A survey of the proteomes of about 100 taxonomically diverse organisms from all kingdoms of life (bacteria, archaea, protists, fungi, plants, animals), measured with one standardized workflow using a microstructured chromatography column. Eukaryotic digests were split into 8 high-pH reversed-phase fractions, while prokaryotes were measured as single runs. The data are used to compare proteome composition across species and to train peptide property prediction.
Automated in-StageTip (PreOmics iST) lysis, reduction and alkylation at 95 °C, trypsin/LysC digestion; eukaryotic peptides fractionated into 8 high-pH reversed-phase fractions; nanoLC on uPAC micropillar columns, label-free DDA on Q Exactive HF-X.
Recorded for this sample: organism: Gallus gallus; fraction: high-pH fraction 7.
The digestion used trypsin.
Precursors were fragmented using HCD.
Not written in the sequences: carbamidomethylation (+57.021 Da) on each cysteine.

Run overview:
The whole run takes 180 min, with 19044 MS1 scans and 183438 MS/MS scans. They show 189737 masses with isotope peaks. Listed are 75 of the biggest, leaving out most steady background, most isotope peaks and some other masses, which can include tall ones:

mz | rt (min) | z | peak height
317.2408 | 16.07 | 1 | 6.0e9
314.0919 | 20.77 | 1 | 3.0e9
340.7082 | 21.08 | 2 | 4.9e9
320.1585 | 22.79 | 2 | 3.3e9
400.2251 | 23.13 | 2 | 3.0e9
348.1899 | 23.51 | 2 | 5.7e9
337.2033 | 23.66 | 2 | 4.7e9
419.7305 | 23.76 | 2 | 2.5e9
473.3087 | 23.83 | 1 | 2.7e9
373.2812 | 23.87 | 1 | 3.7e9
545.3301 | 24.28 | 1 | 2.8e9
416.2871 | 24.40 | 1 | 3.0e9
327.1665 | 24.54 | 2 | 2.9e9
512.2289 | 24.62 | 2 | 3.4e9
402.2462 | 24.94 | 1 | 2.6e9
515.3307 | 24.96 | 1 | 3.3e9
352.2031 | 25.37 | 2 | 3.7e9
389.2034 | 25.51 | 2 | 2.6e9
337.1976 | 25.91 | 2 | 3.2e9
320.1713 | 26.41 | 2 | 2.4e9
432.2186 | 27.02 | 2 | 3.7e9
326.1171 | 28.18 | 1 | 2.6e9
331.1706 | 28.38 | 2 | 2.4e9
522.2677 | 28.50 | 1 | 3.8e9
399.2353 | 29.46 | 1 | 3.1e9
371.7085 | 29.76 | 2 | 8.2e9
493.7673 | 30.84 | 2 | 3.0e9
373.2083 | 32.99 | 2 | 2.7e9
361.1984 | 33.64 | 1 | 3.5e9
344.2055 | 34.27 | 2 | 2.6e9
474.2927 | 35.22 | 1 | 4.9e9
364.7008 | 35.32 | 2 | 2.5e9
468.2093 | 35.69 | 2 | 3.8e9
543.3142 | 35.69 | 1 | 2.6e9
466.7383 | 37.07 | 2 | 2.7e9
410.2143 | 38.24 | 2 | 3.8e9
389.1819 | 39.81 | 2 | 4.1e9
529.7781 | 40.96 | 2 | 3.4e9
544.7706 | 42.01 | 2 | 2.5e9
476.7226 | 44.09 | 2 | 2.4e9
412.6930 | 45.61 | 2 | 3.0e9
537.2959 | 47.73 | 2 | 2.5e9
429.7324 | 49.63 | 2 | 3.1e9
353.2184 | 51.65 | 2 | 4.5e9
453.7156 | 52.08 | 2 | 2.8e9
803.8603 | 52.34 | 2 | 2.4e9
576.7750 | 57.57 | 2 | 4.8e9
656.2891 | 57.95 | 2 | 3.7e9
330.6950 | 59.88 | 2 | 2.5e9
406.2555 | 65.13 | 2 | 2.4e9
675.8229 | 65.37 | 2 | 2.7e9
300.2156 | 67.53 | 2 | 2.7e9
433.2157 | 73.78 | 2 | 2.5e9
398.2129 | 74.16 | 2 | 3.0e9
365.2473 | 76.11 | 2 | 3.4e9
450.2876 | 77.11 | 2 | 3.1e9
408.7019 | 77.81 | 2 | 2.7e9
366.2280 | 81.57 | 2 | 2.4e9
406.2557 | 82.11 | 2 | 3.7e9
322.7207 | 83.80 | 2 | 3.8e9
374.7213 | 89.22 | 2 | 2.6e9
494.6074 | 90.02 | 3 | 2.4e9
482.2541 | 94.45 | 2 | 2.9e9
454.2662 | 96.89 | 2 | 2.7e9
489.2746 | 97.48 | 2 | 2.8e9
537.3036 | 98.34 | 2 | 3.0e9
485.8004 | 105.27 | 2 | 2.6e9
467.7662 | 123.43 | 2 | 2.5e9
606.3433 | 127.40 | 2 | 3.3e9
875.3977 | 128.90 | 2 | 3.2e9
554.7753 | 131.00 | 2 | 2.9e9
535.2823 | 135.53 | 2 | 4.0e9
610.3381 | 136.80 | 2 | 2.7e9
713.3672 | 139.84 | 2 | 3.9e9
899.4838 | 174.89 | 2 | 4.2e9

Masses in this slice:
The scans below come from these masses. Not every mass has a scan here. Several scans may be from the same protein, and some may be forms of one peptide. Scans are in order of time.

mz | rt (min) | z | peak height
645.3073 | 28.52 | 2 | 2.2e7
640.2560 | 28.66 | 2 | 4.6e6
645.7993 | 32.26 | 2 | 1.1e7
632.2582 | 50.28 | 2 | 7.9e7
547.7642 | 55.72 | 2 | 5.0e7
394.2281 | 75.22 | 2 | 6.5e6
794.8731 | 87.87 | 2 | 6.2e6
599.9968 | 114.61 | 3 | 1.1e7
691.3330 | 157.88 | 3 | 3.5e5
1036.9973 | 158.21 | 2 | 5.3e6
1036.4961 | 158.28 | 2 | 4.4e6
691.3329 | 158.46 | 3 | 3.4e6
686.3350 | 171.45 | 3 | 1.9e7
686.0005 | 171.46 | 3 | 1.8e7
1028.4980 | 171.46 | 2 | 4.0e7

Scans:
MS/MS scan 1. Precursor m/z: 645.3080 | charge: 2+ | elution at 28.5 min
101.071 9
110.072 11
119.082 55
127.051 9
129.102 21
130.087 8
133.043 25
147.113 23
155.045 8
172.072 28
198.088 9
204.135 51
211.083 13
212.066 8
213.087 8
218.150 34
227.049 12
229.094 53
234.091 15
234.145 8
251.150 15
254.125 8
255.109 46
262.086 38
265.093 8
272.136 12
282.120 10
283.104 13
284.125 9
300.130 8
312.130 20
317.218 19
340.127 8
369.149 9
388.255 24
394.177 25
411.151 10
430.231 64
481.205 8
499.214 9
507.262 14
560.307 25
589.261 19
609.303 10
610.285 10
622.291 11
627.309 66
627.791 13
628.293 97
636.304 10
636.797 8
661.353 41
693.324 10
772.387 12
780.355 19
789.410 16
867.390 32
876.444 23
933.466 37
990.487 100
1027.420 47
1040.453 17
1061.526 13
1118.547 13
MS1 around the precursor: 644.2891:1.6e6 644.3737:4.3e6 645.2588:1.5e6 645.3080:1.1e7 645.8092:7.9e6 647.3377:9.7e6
Matched peaks: 147.113 is y1 | 204.135 is y2 | 317.218 is y3 | 388.255 is y4 | 560.307 is y6 | 661.353 is y7 | 789.410 is y8 | 876.444 is y9 | 933.466 is y10 | 990.487 is y11 | 1061.526 is y12 | 1118.547 is y13 | 172.072 is b2 | 229.094 is b3 | 300.130 is b4 | 129.102 is y1-H2O | 130.087 is y1-NH3 | 772.387 is y8-NH3 | 155.045 is b2-NH3 | 211.083 is b3-H2O | 212.066 is b3-NH3 | 282.120 is b4-H2O | 283.104 is b4-NH3 | 340.127 is b5-NH3 | 272.136 is a4 | 636.304 is precursor-H2O^2+ | 636.797 is precursor-NH3^2+ | 101.071 is Q immonium
ID: GNGAGGSQTGDALGK (99%)
Probably co-isolated: TCCSSADICSK/2 at m/z 644.75, with 234.145 is y2 | 262.086 is b2 | 394.177 is y3 | 507.262 is y4 | 622.291 is y5 | 693.324 is y6 | 780.355 is y7 | 867.390 is y8 | 1027.420 is y9

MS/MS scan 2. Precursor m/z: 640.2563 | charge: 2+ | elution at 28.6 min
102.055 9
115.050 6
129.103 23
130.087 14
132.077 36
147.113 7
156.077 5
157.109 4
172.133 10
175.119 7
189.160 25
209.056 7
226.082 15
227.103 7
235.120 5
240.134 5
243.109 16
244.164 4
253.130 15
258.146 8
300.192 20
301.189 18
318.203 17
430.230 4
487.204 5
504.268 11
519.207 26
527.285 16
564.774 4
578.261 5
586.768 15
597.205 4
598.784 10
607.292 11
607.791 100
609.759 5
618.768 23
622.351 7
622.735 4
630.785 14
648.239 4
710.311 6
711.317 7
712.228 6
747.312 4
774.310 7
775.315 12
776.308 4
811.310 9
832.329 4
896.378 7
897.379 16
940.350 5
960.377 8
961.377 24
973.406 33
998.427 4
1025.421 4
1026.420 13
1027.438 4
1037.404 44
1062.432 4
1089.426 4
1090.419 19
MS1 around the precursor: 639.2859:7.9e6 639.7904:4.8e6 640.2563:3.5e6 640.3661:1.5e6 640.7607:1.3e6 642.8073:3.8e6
Matched peaks: 175.119 is y1 | 811.310 is y6 | 940.350 is y7 | 1037.404 is y8 | 519.207 is y8^2+ | 243.109 is b2 | 157.109 is y1-H2O | 648.239 is y5-CH4SO | 747.312 is y6-CH4SO | 973.406 is y8-CH4SO | 487.204 is y8-CH4SO^2+ | 226.082 is b2-NH3 | 102.055 is E immonium
ID: NQPEVDM(ox)CDR (99%)

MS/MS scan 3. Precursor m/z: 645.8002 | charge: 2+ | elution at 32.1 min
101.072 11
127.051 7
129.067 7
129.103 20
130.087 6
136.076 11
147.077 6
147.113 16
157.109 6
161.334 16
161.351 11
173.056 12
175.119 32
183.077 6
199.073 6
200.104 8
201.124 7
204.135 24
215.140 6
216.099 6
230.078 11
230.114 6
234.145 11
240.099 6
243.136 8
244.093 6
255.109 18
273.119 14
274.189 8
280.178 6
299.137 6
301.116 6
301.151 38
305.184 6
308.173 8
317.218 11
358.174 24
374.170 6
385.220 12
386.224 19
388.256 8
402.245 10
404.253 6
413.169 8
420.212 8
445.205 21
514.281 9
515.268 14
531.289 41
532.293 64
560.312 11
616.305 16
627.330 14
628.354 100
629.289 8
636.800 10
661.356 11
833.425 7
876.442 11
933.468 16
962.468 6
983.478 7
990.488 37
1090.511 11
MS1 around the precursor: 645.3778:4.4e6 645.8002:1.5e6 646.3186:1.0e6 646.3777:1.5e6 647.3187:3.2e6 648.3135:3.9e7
Relative to scan 1, the neutral mass is about 0.98 Da heavier. Recurring here: scan 1's y2, y3, y4, y6, y7, y9, y10 and y11. Shifted by that mass: scan 1's b2 to 173.056, b3 to 230.078, b4 to 301.116.
Matched peaks: 147.113 is y1 | 204.135 is y2 | 317.218 is y3 | 388.256 is y4 | 560.312 is y6 | 661.356 is y7 | 876.442 is y9 | 933.468 is y10 | 990.488 is y11 | 173.056 is b2 | 230.078 is b3 | 301.116 is b4 | 129.103 is y1-H2O | 130.087 is y1-NH3 | 273.119 is a4 | 636.800 is precursor-H2O^2+ | 244.093 is internal N(deam)GA | 374.170 is internal GSQT | 101.072 is Q immonium
ID: GN(deam)GAGGSQTGDALGK (98%)

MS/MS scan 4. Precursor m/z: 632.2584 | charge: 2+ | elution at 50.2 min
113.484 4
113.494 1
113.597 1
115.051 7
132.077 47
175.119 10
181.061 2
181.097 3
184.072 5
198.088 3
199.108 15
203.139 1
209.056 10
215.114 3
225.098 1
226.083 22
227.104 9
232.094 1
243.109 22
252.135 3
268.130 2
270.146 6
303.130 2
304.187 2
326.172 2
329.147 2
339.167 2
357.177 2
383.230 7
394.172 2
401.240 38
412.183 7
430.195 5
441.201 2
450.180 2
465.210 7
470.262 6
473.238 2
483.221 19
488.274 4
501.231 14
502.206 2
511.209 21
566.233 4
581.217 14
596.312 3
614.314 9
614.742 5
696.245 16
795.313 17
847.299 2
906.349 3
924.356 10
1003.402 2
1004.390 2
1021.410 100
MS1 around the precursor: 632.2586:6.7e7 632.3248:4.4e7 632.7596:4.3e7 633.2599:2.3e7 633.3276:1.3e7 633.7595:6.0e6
Relative to scan 2, the neutral mass is about 16.00 Da lighter. Recurring here: scan 2's b2 and y1. Moved by the same mass, divided by the ion's charge: scan 2's y6 to 795.313, y7 to 924.356, y8 to 1021.410, y8^2+ to 511.209.
Matched peaks: 175.119 is y1 | 450.180 is y3 | 581.217 is y4 | 696.245 is y5 | 795.313 is y6 | 924.356 is y7 | 1021.410 is y8 | 511.209 is y8^2+ | 243.109 is b2 | 906.349 is y7-H2O | 1003.402 is y8-H2O | 1004.390 is y8-NH3 | 502.206 is y8-H2O^2+ | 566.233 is y9-H2O^2+ | 225.098 is b2-H2O | 226.083 is b2-NH3 | 215.114 is a2 | 199.108 is internal PE-CO | 227.104 is internal PE | 326.172 is internal PEV | 441.201 is internal PEVD
ID: NQPEVDMCDR (99%)

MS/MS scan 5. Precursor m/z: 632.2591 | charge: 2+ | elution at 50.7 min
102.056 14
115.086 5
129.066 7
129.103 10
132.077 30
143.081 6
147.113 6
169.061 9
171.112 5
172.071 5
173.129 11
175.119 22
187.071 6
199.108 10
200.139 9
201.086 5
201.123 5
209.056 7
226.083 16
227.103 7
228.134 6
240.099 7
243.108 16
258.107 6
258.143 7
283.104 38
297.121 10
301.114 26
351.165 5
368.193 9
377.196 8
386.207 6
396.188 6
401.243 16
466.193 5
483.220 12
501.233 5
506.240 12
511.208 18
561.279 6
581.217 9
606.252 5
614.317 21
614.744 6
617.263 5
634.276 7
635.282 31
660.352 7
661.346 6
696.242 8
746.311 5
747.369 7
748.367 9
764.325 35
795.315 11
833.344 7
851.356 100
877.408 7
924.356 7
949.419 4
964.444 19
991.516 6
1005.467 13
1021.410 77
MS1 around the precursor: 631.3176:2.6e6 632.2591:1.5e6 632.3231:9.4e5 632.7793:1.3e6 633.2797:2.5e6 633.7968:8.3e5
The same precursor as scan 4. Recurring here: scan 4's b2, y1, y4, y5, y6, y7, y8 and y8^2+.
Matched peaks: 175.119 is y1 | 581.217 is y4 | 696.242 is y5 | 795.315 is y6 | 924.356 is y7 | 1021.410 is y8 | 511.208 is y8^2+ | 243.108 is b2 | 226.083 is b2-NH3 | 102.056 is E immonium
ID: NQPEVDMCDR (99%)

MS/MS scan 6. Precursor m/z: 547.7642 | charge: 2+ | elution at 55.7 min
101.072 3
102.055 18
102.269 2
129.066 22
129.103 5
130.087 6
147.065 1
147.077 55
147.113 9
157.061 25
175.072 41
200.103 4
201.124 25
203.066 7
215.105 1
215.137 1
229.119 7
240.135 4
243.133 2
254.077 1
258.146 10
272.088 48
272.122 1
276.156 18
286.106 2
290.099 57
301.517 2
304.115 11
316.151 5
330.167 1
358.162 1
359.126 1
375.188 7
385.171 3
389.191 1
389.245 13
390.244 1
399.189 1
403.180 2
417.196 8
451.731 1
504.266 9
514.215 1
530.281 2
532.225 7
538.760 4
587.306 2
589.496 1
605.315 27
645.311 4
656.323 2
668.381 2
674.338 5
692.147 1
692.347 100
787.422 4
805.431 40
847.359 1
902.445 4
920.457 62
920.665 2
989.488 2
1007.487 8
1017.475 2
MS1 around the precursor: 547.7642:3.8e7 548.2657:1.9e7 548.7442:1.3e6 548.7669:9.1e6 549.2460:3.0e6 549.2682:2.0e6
Matched peaks: 147.113 is y1 | 276.156 is y2 | 504.266 is y4 | 605.315 is y5 | 692.347 is y6 | 805.431 is y7 | 920.457 is y8 | 1007.487 is y9 | 175.072 is b2 | 290.099 is b3 | 403.180 is b4 | 129.103 is y1-H2O | 130.087 is y1-NH3 | 258.146 is y2-H2O | 587.306 is y5-H2O | 674.338 is y6-H2O | 787.422 is y7-H2O | 902.445 is y8-H2O | 451.731 is y8-H2O^2+ | 989.488 is y9-H2O | 157.061 is b2-H2O | 272.088 is b3-H2O | 385.171 is b4-H2O | 147.077 is a2 | 375.188 is a4 | 538.760 is precursor-H2O^2+ | 201.124 is internal LS | 203.066 is internal SD | 215.137 is internal IE-CO | 229.119 is internal DL | 243.133 is internal IE | 304.115 is internal STD | 316.151 is internal SDL | 330.167 is internal TDI | 358.162 is internal DIE | 417.196 is internal DLST | 102.055 is E immonium
ID: SSDLSTDIEK (99%)

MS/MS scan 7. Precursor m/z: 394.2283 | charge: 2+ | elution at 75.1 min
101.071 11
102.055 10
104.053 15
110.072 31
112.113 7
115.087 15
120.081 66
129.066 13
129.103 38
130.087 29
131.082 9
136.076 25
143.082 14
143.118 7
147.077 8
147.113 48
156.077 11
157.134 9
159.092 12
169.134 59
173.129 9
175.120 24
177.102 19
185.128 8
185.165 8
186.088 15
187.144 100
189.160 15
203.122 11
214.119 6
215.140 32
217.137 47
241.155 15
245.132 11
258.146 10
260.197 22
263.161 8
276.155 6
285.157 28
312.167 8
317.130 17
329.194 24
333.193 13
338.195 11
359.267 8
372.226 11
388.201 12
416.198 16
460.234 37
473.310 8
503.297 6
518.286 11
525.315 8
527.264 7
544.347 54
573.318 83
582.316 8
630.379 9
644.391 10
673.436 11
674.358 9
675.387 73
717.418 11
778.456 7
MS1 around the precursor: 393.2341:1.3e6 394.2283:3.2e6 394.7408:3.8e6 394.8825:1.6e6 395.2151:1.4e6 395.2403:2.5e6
Matched peaks: 147.113 is y1 | 276.155 is y2 | 460.234 is y4 | 573.318 is y5 | 215.140 is b2 | 129.103 is y1-H2O | 130.087 is y1-NH3 | 258.146 is y2-H2O | 187.144 is a2 | 102.055 is E immonium
ID: TLIPSEK (35%); alternatively TLLMGPR (25%)

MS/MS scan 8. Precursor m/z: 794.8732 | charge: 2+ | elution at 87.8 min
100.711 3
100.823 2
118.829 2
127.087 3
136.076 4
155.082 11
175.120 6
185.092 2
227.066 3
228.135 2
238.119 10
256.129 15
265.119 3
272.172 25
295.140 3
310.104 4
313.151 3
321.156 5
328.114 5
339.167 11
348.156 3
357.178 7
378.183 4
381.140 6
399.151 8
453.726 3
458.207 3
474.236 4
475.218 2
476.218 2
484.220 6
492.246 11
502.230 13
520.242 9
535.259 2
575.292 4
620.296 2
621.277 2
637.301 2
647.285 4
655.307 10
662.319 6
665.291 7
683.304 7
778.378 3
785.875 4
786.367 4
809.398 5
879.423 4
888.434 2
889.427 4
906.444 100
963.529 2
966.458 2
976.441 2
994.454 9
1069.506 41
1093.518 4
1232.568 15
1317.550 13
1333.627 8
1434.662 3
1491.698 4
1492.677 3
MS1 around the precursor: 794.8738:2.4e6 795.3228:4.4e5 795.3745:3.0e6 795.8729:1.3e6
Matched peaks: 175.120 is y1 | 575.292 is y5 | 662.319 is y6 | 809.398 is y7 | 906.444 is y8 | 453.726 is y8^2+ | 1069.506 is y9 | 535.259 is y9^2+ | 1232.568 is y10 | 1333.627 is y11 | 1434.662 is y12 | 1491.698 is y13 | 155.082 is b2 | 256.129 is b3 | 357.178 is b4 | 520.242 is b5 | 683.304 is b6 | 888.434 is y8-H2O | 889.427 is y8-NH3 | 238.119 is b3-H2O | 339.167 is b4-H2O | 502.230 is b5-H2O | 665.291 is b6-H2O | 127.087 is a2 | 228.135 is a3 | 492.246 is a5 | 655.307 is a6 | 785.875 is precursor-H2O^2+ | 786.367 is precursor-NH3^2+ | 265.119 is internal TY | 136.076 is Y immonium
ID: PGTTYYPFSGTNQR (99%)

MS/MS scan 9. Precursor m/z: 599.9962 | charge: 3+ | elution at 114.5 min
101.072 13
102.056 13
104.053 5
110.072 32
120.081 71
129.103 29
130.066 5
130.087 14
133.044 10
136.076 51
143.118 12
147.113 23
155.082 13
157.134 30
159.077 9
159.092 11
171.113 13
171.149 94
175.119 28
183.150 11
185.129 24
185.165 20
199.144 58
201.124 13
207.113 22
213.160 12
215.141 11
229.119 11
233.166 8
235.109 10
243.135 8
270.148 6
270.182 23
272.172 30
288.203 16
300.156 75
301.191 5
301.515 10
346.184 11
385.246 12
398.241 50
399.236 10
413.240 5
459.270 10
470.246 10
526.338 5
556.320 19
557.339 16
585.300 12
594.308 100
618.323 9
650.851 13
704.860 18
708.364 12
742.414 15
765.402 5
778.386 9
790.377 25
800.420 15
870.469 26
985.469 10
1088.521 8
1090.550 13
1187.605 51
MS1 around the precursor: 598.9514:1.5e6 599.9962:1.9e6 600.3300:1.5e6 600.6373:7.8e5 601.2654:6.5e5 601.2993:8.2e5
Matched peaks: 147.113 is y1 | 301.191 is y3 | 398.241 is y4 | 526.338 is y5 | 742.414 is y7 | 870.469 is y9 | 1090.550 is y11 | 1187.605 is y12 | 594.308 is y12^2+ | 650.851 is y13^2+ | 708.364 is y14^2+ | 800.420 is y16^2+ | 199.144 is b2 | 270.182 is b3 | 129.103 is y1-H2O | 130.087 is y1-NH3 | 585.300 is y12-H2O^2+ | 171.149 is a2 | 143.118 is internal VA-CO | 155.082 is internal PG | 157.134 is internal AL-CO | 159.077 is internal AS | 171.113 is internal VA | 185.129 is internal AL | 201.124 is internal LD-CO | 229.119 is internal LD | 300.156 is internal ALD | 413.240 is internal ALDL | 102.056 is E immonium | 136.076 is Y immonium
ID: VVALDLPGYGASEKPPGK (99%)

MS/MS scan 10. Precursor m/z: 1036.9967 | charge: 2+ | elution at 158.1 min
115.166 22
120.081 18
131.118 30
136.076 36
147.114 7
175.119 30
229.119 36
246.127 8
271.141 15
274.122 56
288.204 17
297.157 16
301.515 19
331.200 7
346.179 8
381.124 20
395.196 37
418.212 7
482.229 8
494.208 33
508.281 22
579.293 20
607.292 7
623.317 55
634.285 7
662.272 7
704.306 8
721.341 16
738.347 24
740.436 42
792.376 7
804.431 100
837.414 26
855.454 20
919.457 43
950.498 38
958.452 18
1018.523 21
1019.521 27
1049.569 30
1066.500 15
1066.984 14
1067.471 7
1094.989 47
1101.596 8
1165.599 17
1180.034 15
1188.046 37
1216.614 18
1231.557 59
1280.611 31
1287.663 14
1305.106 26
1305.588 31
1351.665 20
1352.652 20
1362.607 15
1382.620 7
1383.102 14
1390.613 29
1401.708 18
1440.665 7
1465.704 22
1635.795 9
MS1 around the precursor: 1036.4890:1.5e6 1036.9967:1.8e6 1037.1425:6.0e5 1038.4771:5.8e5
Matched peaks: 147.114 is y1 | 395.196 is y3 | 508.281 is y4 | 804.431 is y7 | 919.457 is y8 | 1018.523 is y9 | 1165.599 is y10 | 1280.611 is y11 | 1351.665 is y12 | 1465.704 is y13 | 1635.795 is y15 | 274.122 is b2 | 494.208 is b4 | 607.292 is b5 | 721.341 is b6 | 792.376 is b7 | 331.200 is y3-CH4SO | 740.436 is y7-CH4SO | 855.454 is y8-CH4SO | 1101.596 is y10-CH4SO | 1287.663 is y12-CH4SO | 1401.708 is y13-CH4SO | 704.306 is b6-NH3 | 246.127 is a2 | 579.293 is a5 | 297.157 is internal PAQ | 381.124 is internal CYG | 120.081 is F immonium | 136.076 is Y immonium | 1019.521 is y9 isotope
ID: LCYGLNADFVDPAQITM(ox)K selected as M+1 (99%)

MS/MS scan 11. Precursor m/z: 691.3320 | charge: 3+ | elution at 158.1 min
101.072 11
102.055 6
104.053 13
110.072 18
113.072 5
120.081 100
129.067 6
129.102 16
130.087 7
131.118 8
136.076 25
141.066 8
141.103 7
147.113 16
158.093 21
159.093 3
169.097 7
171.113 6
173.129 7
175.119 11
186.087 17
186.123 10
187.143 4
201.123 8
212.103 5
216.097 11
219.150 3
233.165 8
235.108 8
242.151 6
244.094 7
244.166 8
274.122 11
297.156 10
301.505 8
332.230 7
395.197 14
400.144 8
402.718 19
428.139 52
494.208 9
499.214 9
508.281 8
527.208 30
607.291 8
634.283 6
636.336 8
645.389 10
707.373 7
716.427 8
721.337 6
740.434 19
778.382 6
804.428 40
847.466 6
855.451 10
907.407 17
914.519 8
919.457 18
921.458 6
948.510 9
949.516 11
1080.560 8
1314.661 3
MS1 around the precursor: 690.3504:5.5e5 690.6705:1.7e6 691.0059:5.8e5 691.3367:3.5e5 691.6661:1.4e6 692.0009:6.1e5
Matched peaks: 147.113 is y1 | 395.197 is y3 | 508.281 is y4 | 636.336 is y5 | 707.373 is y6 | 804.428 is y7 | 402.718 is y7^2+ | 919.457 is y8 | 274.122 is b2 | 494.208 is b4 | 607.291 is b5 | 721.337 is b6 | 907.407 is b8 | 129.102 is y1-H2O | 130.087 is y1-NH3 | 740.434 is y7-CH4SO | 141.103 is internal PA-CO | 158.093 is internal NA-CO | 169.097 is internal PA | 171.113 is internal GL | 186.087 is internal NA | 242.151 is internal QI | 297.156 is internal PAQ | 101.072 is Q immonium | 104.053 is M immonium | 120.081 is F immonium | 136.076 is Y immonium
ID: LCYGLNADFVDPAQITM(ox)K (99%)

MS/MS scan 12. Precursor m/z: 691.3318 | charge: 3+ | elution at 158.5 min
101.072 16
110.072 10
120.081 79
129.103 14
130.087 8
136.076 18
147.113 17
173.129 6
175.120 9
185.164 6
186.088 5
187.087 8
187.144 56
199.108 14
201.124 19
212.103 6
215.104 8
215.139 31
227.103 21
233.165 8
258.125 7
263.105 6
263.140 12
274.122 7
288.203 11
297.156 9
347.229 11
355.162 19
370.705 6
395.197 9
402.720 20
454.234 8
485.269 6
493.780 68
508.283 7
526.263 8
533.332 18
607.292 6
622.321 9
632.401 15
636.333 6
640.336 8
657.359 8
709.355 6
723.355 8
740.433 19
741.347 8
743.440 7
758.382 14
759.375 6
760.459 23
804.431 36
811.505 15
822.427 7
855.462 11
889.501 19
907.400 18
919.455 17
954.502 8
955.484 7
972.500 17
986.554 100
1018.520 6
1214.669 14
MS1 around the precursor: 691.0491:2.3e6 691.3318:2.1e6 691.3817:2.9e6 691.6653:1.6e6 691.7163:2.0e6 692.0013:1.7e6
The same precursor as scan 11 and at about the same time. The peaks in common include scan 11's b8, y1, y3, y4, y5, y7, y7^2+ and y8.
Matched peaks: 147.113 is y1 | 395.197 is y3 | 508.283 is y4 | 636.333 is y5 | 804.431 is y7 | 402.720 is y7^2+ | 919.455 is y8 | 1018.520 is y9 | 274.122 is b2 | 607.292 is b5 | 907.400 is b8 | 129.103 is y1-H2O | 130.087 is y1-NH3 | 740.433 is y7-CH4SO | 855.462 is y8-CH4SO | 297.156 is internal PAQ | 101.072 is Q immonium | 120.081 is F immonium | 136.076 is Y immonium
ID: LCYGLNADFVDPAQITM(ox)K (99%)
Probably co-isolated: TILSNQTVDIPEQVSVSLK/3 at m/z 691.05, with 215.139 is b2 | 347.229 is y3 | 533.332 is y5 | 632.401 is y6 | 657.359 is b6 | 760.459 is y7 | 889.501 is y8 | 972.500 is b9 | 986.554 is y9 | 1214.669 is y11

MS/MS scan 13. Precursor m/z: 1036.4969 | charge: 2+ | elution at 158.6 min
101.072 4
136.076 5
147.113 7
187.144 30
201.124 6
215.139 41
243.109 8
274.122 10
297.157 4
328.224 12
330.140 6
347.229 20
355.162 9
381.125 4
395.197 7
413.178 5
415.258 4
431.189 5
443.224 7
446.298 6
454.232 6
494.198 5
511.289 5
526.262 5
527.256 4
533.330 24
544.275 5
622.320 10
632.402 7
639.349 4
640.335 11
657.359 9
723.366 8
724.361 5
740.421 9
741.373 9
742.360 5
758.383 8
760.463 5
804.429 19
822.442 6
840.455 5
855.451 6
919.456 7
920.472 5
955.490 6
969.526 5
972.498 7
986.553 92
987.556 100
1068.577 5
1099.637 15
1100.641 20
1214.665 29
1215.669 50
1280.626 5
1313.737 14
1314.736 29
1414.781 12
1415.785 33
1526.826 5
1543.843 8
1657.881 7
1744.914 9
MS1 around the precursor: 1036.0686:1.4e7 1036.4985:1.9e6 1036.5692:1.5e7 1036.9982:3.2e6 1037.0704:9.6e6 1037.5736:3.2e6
The same neutral mass as scan 11, at another charge and at about the same time. The peaks in common include that scan's b2, y1, y3, y7 and y8.
Matched peaks: 147.113 is y1 | 395.197 is y3 | 804.429 is y7 | 919.456 is y8 | 1280.626 is y11 | 274.122 is b2 | 101.072 is Q immonium | 136.076 is Y immonium
ID: LCYGLNADFVDPAQITM(ox)K (90%)

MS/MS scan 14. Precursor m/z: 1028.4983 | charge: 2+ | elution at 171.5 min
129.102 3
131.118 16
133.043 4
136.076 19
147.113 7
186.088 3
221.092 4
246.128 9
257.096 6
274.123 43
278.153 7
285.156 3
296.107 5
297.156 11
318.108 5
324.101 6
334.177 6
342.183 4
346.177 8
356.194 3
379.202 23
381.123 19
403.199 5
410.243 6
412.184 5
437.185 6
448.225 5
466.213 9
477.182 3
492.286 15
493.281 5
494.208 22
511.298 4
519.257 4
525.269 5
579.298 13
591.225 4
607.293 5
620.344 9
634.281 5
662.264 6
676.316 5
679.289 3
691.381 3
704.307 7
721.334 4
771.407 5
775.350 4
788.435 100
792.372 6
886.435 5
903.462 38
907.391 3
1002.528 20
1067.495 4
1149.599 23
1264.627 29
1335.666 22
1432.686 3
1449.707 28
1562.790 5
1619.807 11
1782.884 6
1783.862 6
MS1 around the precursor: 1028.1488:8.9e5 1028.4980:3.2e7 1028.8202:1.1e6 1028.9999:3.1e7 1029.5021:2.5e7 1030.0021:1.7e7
Relative to scan 12, the neutral mass is about 15.99 Da lighter. The peaks in common include that scan's b2, b5, b8 and y1. Shifted by that mass: scan 12's y3 to 379.202, y4 to 492.286, y5 to 620.344, y7 to 788.435, y8 to 903.462.
Matched peaks: 147.113 is y1 | 278.153 is y2 | 379.202 is y3 | 492.286 is y4 | 620.344 is y5 | 691.381 is y6 | 788.435 is y7 | 903.462 is y8 | 1002.528 is y9 | 1149.599 is y10 | 1264.627 is y11 | 1335.666 is y12 | 1449.707 is y13 | 1562.790 is y14 | 1619.807 is y15 | 1782.884 is y16 | 274.123 is b2 | 437.185 is b3 | 494.208 is b4 | 607.293 is b5 | 721.334 is b6 | 792.372 is b7 | 907.391 is b8 | 129.102 is y1-H2O | 771.407 is y7-NH3 | 886.435 is y8-NH3 | 1432.686 is y13-NH3 | 704.307 is b6-NH3 | 775.350 is b7-NH3 | 246.128 is a2 | 466.213 is a4 | 579.298 is a5 | 186.088 is internal NA | 221.092 is internal YG | 285.156 is internal GLN | 296.107 is internal CY-CO | 297.156 is internal PAQ | 324.101 is internal CY | 334.177 is internal YGL | 346.177 is internal ITM | 356.194 is internal GLNA | 381.123 is internal CYG | 410.243 is internal PAQI | 412.184 is internal DPAQ | 133.043 is C(cam) immonium | 136.076 is Y immonium
ID: LCYGLNADFVDPAQITMK (99%)

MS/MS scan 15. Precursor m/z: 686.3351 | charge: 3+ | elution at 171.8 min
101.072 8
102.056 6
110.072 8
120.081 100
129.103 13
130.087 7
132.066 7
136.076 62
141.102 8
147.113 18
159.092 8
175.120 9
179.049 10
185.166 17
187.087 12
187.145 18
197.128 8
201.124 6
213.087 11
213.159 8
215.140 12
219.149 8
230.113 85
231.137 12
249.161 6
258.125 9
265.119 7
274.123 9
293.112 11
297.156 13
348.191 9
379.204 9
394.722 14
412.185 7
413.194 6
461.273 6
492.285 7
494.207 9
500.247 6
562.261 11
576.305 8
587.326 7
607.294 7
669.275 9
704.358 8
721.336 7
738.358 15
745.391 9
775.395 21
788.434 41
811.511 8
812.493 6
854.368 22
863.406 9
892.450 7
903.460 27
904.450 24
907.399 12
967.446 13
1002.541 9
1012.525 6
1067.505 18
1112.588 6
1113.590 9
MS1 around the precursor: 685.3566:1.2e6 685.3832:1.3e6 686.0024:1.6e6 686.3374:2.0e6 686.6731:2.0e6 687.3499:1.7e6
Matched peaks: 147.113 is y1 | 379.204 is y3 | 492.285 is y4 | 788.434 is y7 | 394.722 is y7^2+ | 903.460 is y8 | 1002.541 is y9 | 274.123 is b2 | 494.207 is b4 | 607.294 is b5 | 721.336 is b6 | 907.399 is b8 | 129.103 is y1-H2O | 130.087 is y1-NH3 | 297.156 is internal PAQ | 412.185 is internal DPAQ | 101.072 is Q immonium | 120.081 is F immonium | 136.076 is Y immonium
ID: LCYGLNADFVDPAQITMK selected as M+1 (99%)

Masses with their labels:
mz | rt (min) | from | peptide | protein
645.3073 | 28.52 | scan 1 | GNGAGGSQTGDALGK | TCF12
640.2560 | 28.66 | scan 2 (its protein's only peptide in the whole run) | NQPEVDM(ox)CDR | RSU1 (rests on one peptide)
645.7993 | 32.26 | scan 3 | GN(deam)GAGGSQTGDALGK | TCF12
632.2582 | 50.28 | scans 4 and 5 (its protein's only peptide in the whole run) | NQPEVDMCDR | RSU1 (rests on one peptide)
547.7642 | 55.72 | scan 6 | SSDLSTDIEK | TCF12
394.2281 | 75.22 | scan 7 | TLIPSEK (only a guess) | -
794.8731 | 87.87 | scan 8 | PGTTYYPFSGTNQR | TCF12
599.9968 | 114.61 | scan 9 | VVALDLPGYGASEKPPGK | AB hydrolase-1 domain-containing protein (A0A8V0XHR9)
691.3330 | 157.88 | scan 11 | LCYGLNADFVDPAQITM(ox)K | Ribonucleoside-diphosphate reductase (Q5ZM69)
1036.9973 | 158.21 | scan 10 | LCYGLNADFVDPAQITM(ox)K selected as M+1 | Ribonucleoside-diphosphate reductase (Q5ZM69)
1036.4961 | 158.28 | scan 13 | LCYGLNADFVDPAQITM(ox)K | Ribonucleoside-diphosphate reductase (Q5ZM69)
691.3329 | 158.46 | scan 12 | LCYGLNADFVDPAQITM(ox)K | Ribonucleoside-diphosphate reductase (Q5ZM69)
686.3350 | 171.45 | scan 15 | LCYGLNADFVDPAQITMK selected as M+1 | Ribonucleoside-diphosphate reductase (Q5ZM69)
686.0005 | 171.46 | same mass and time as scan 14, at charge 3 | LCYGLNADFVDPAQITMK | Ribonucleoside-diphosphate reductase (Q5ZM69)
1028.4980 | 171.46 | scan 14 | LCYGLNADFVDPAQITMK | Ribonucleoside-diphosphate reductase (Q5ZM69)

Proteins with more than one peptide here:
- Scans 1, 3, 6 and 8: 3 peptides of Transcription factor 12 (TCF12, A0A8V0ZTR8). These scans cover residues 83-92, 175-188 and 350-364 of its 732 residues.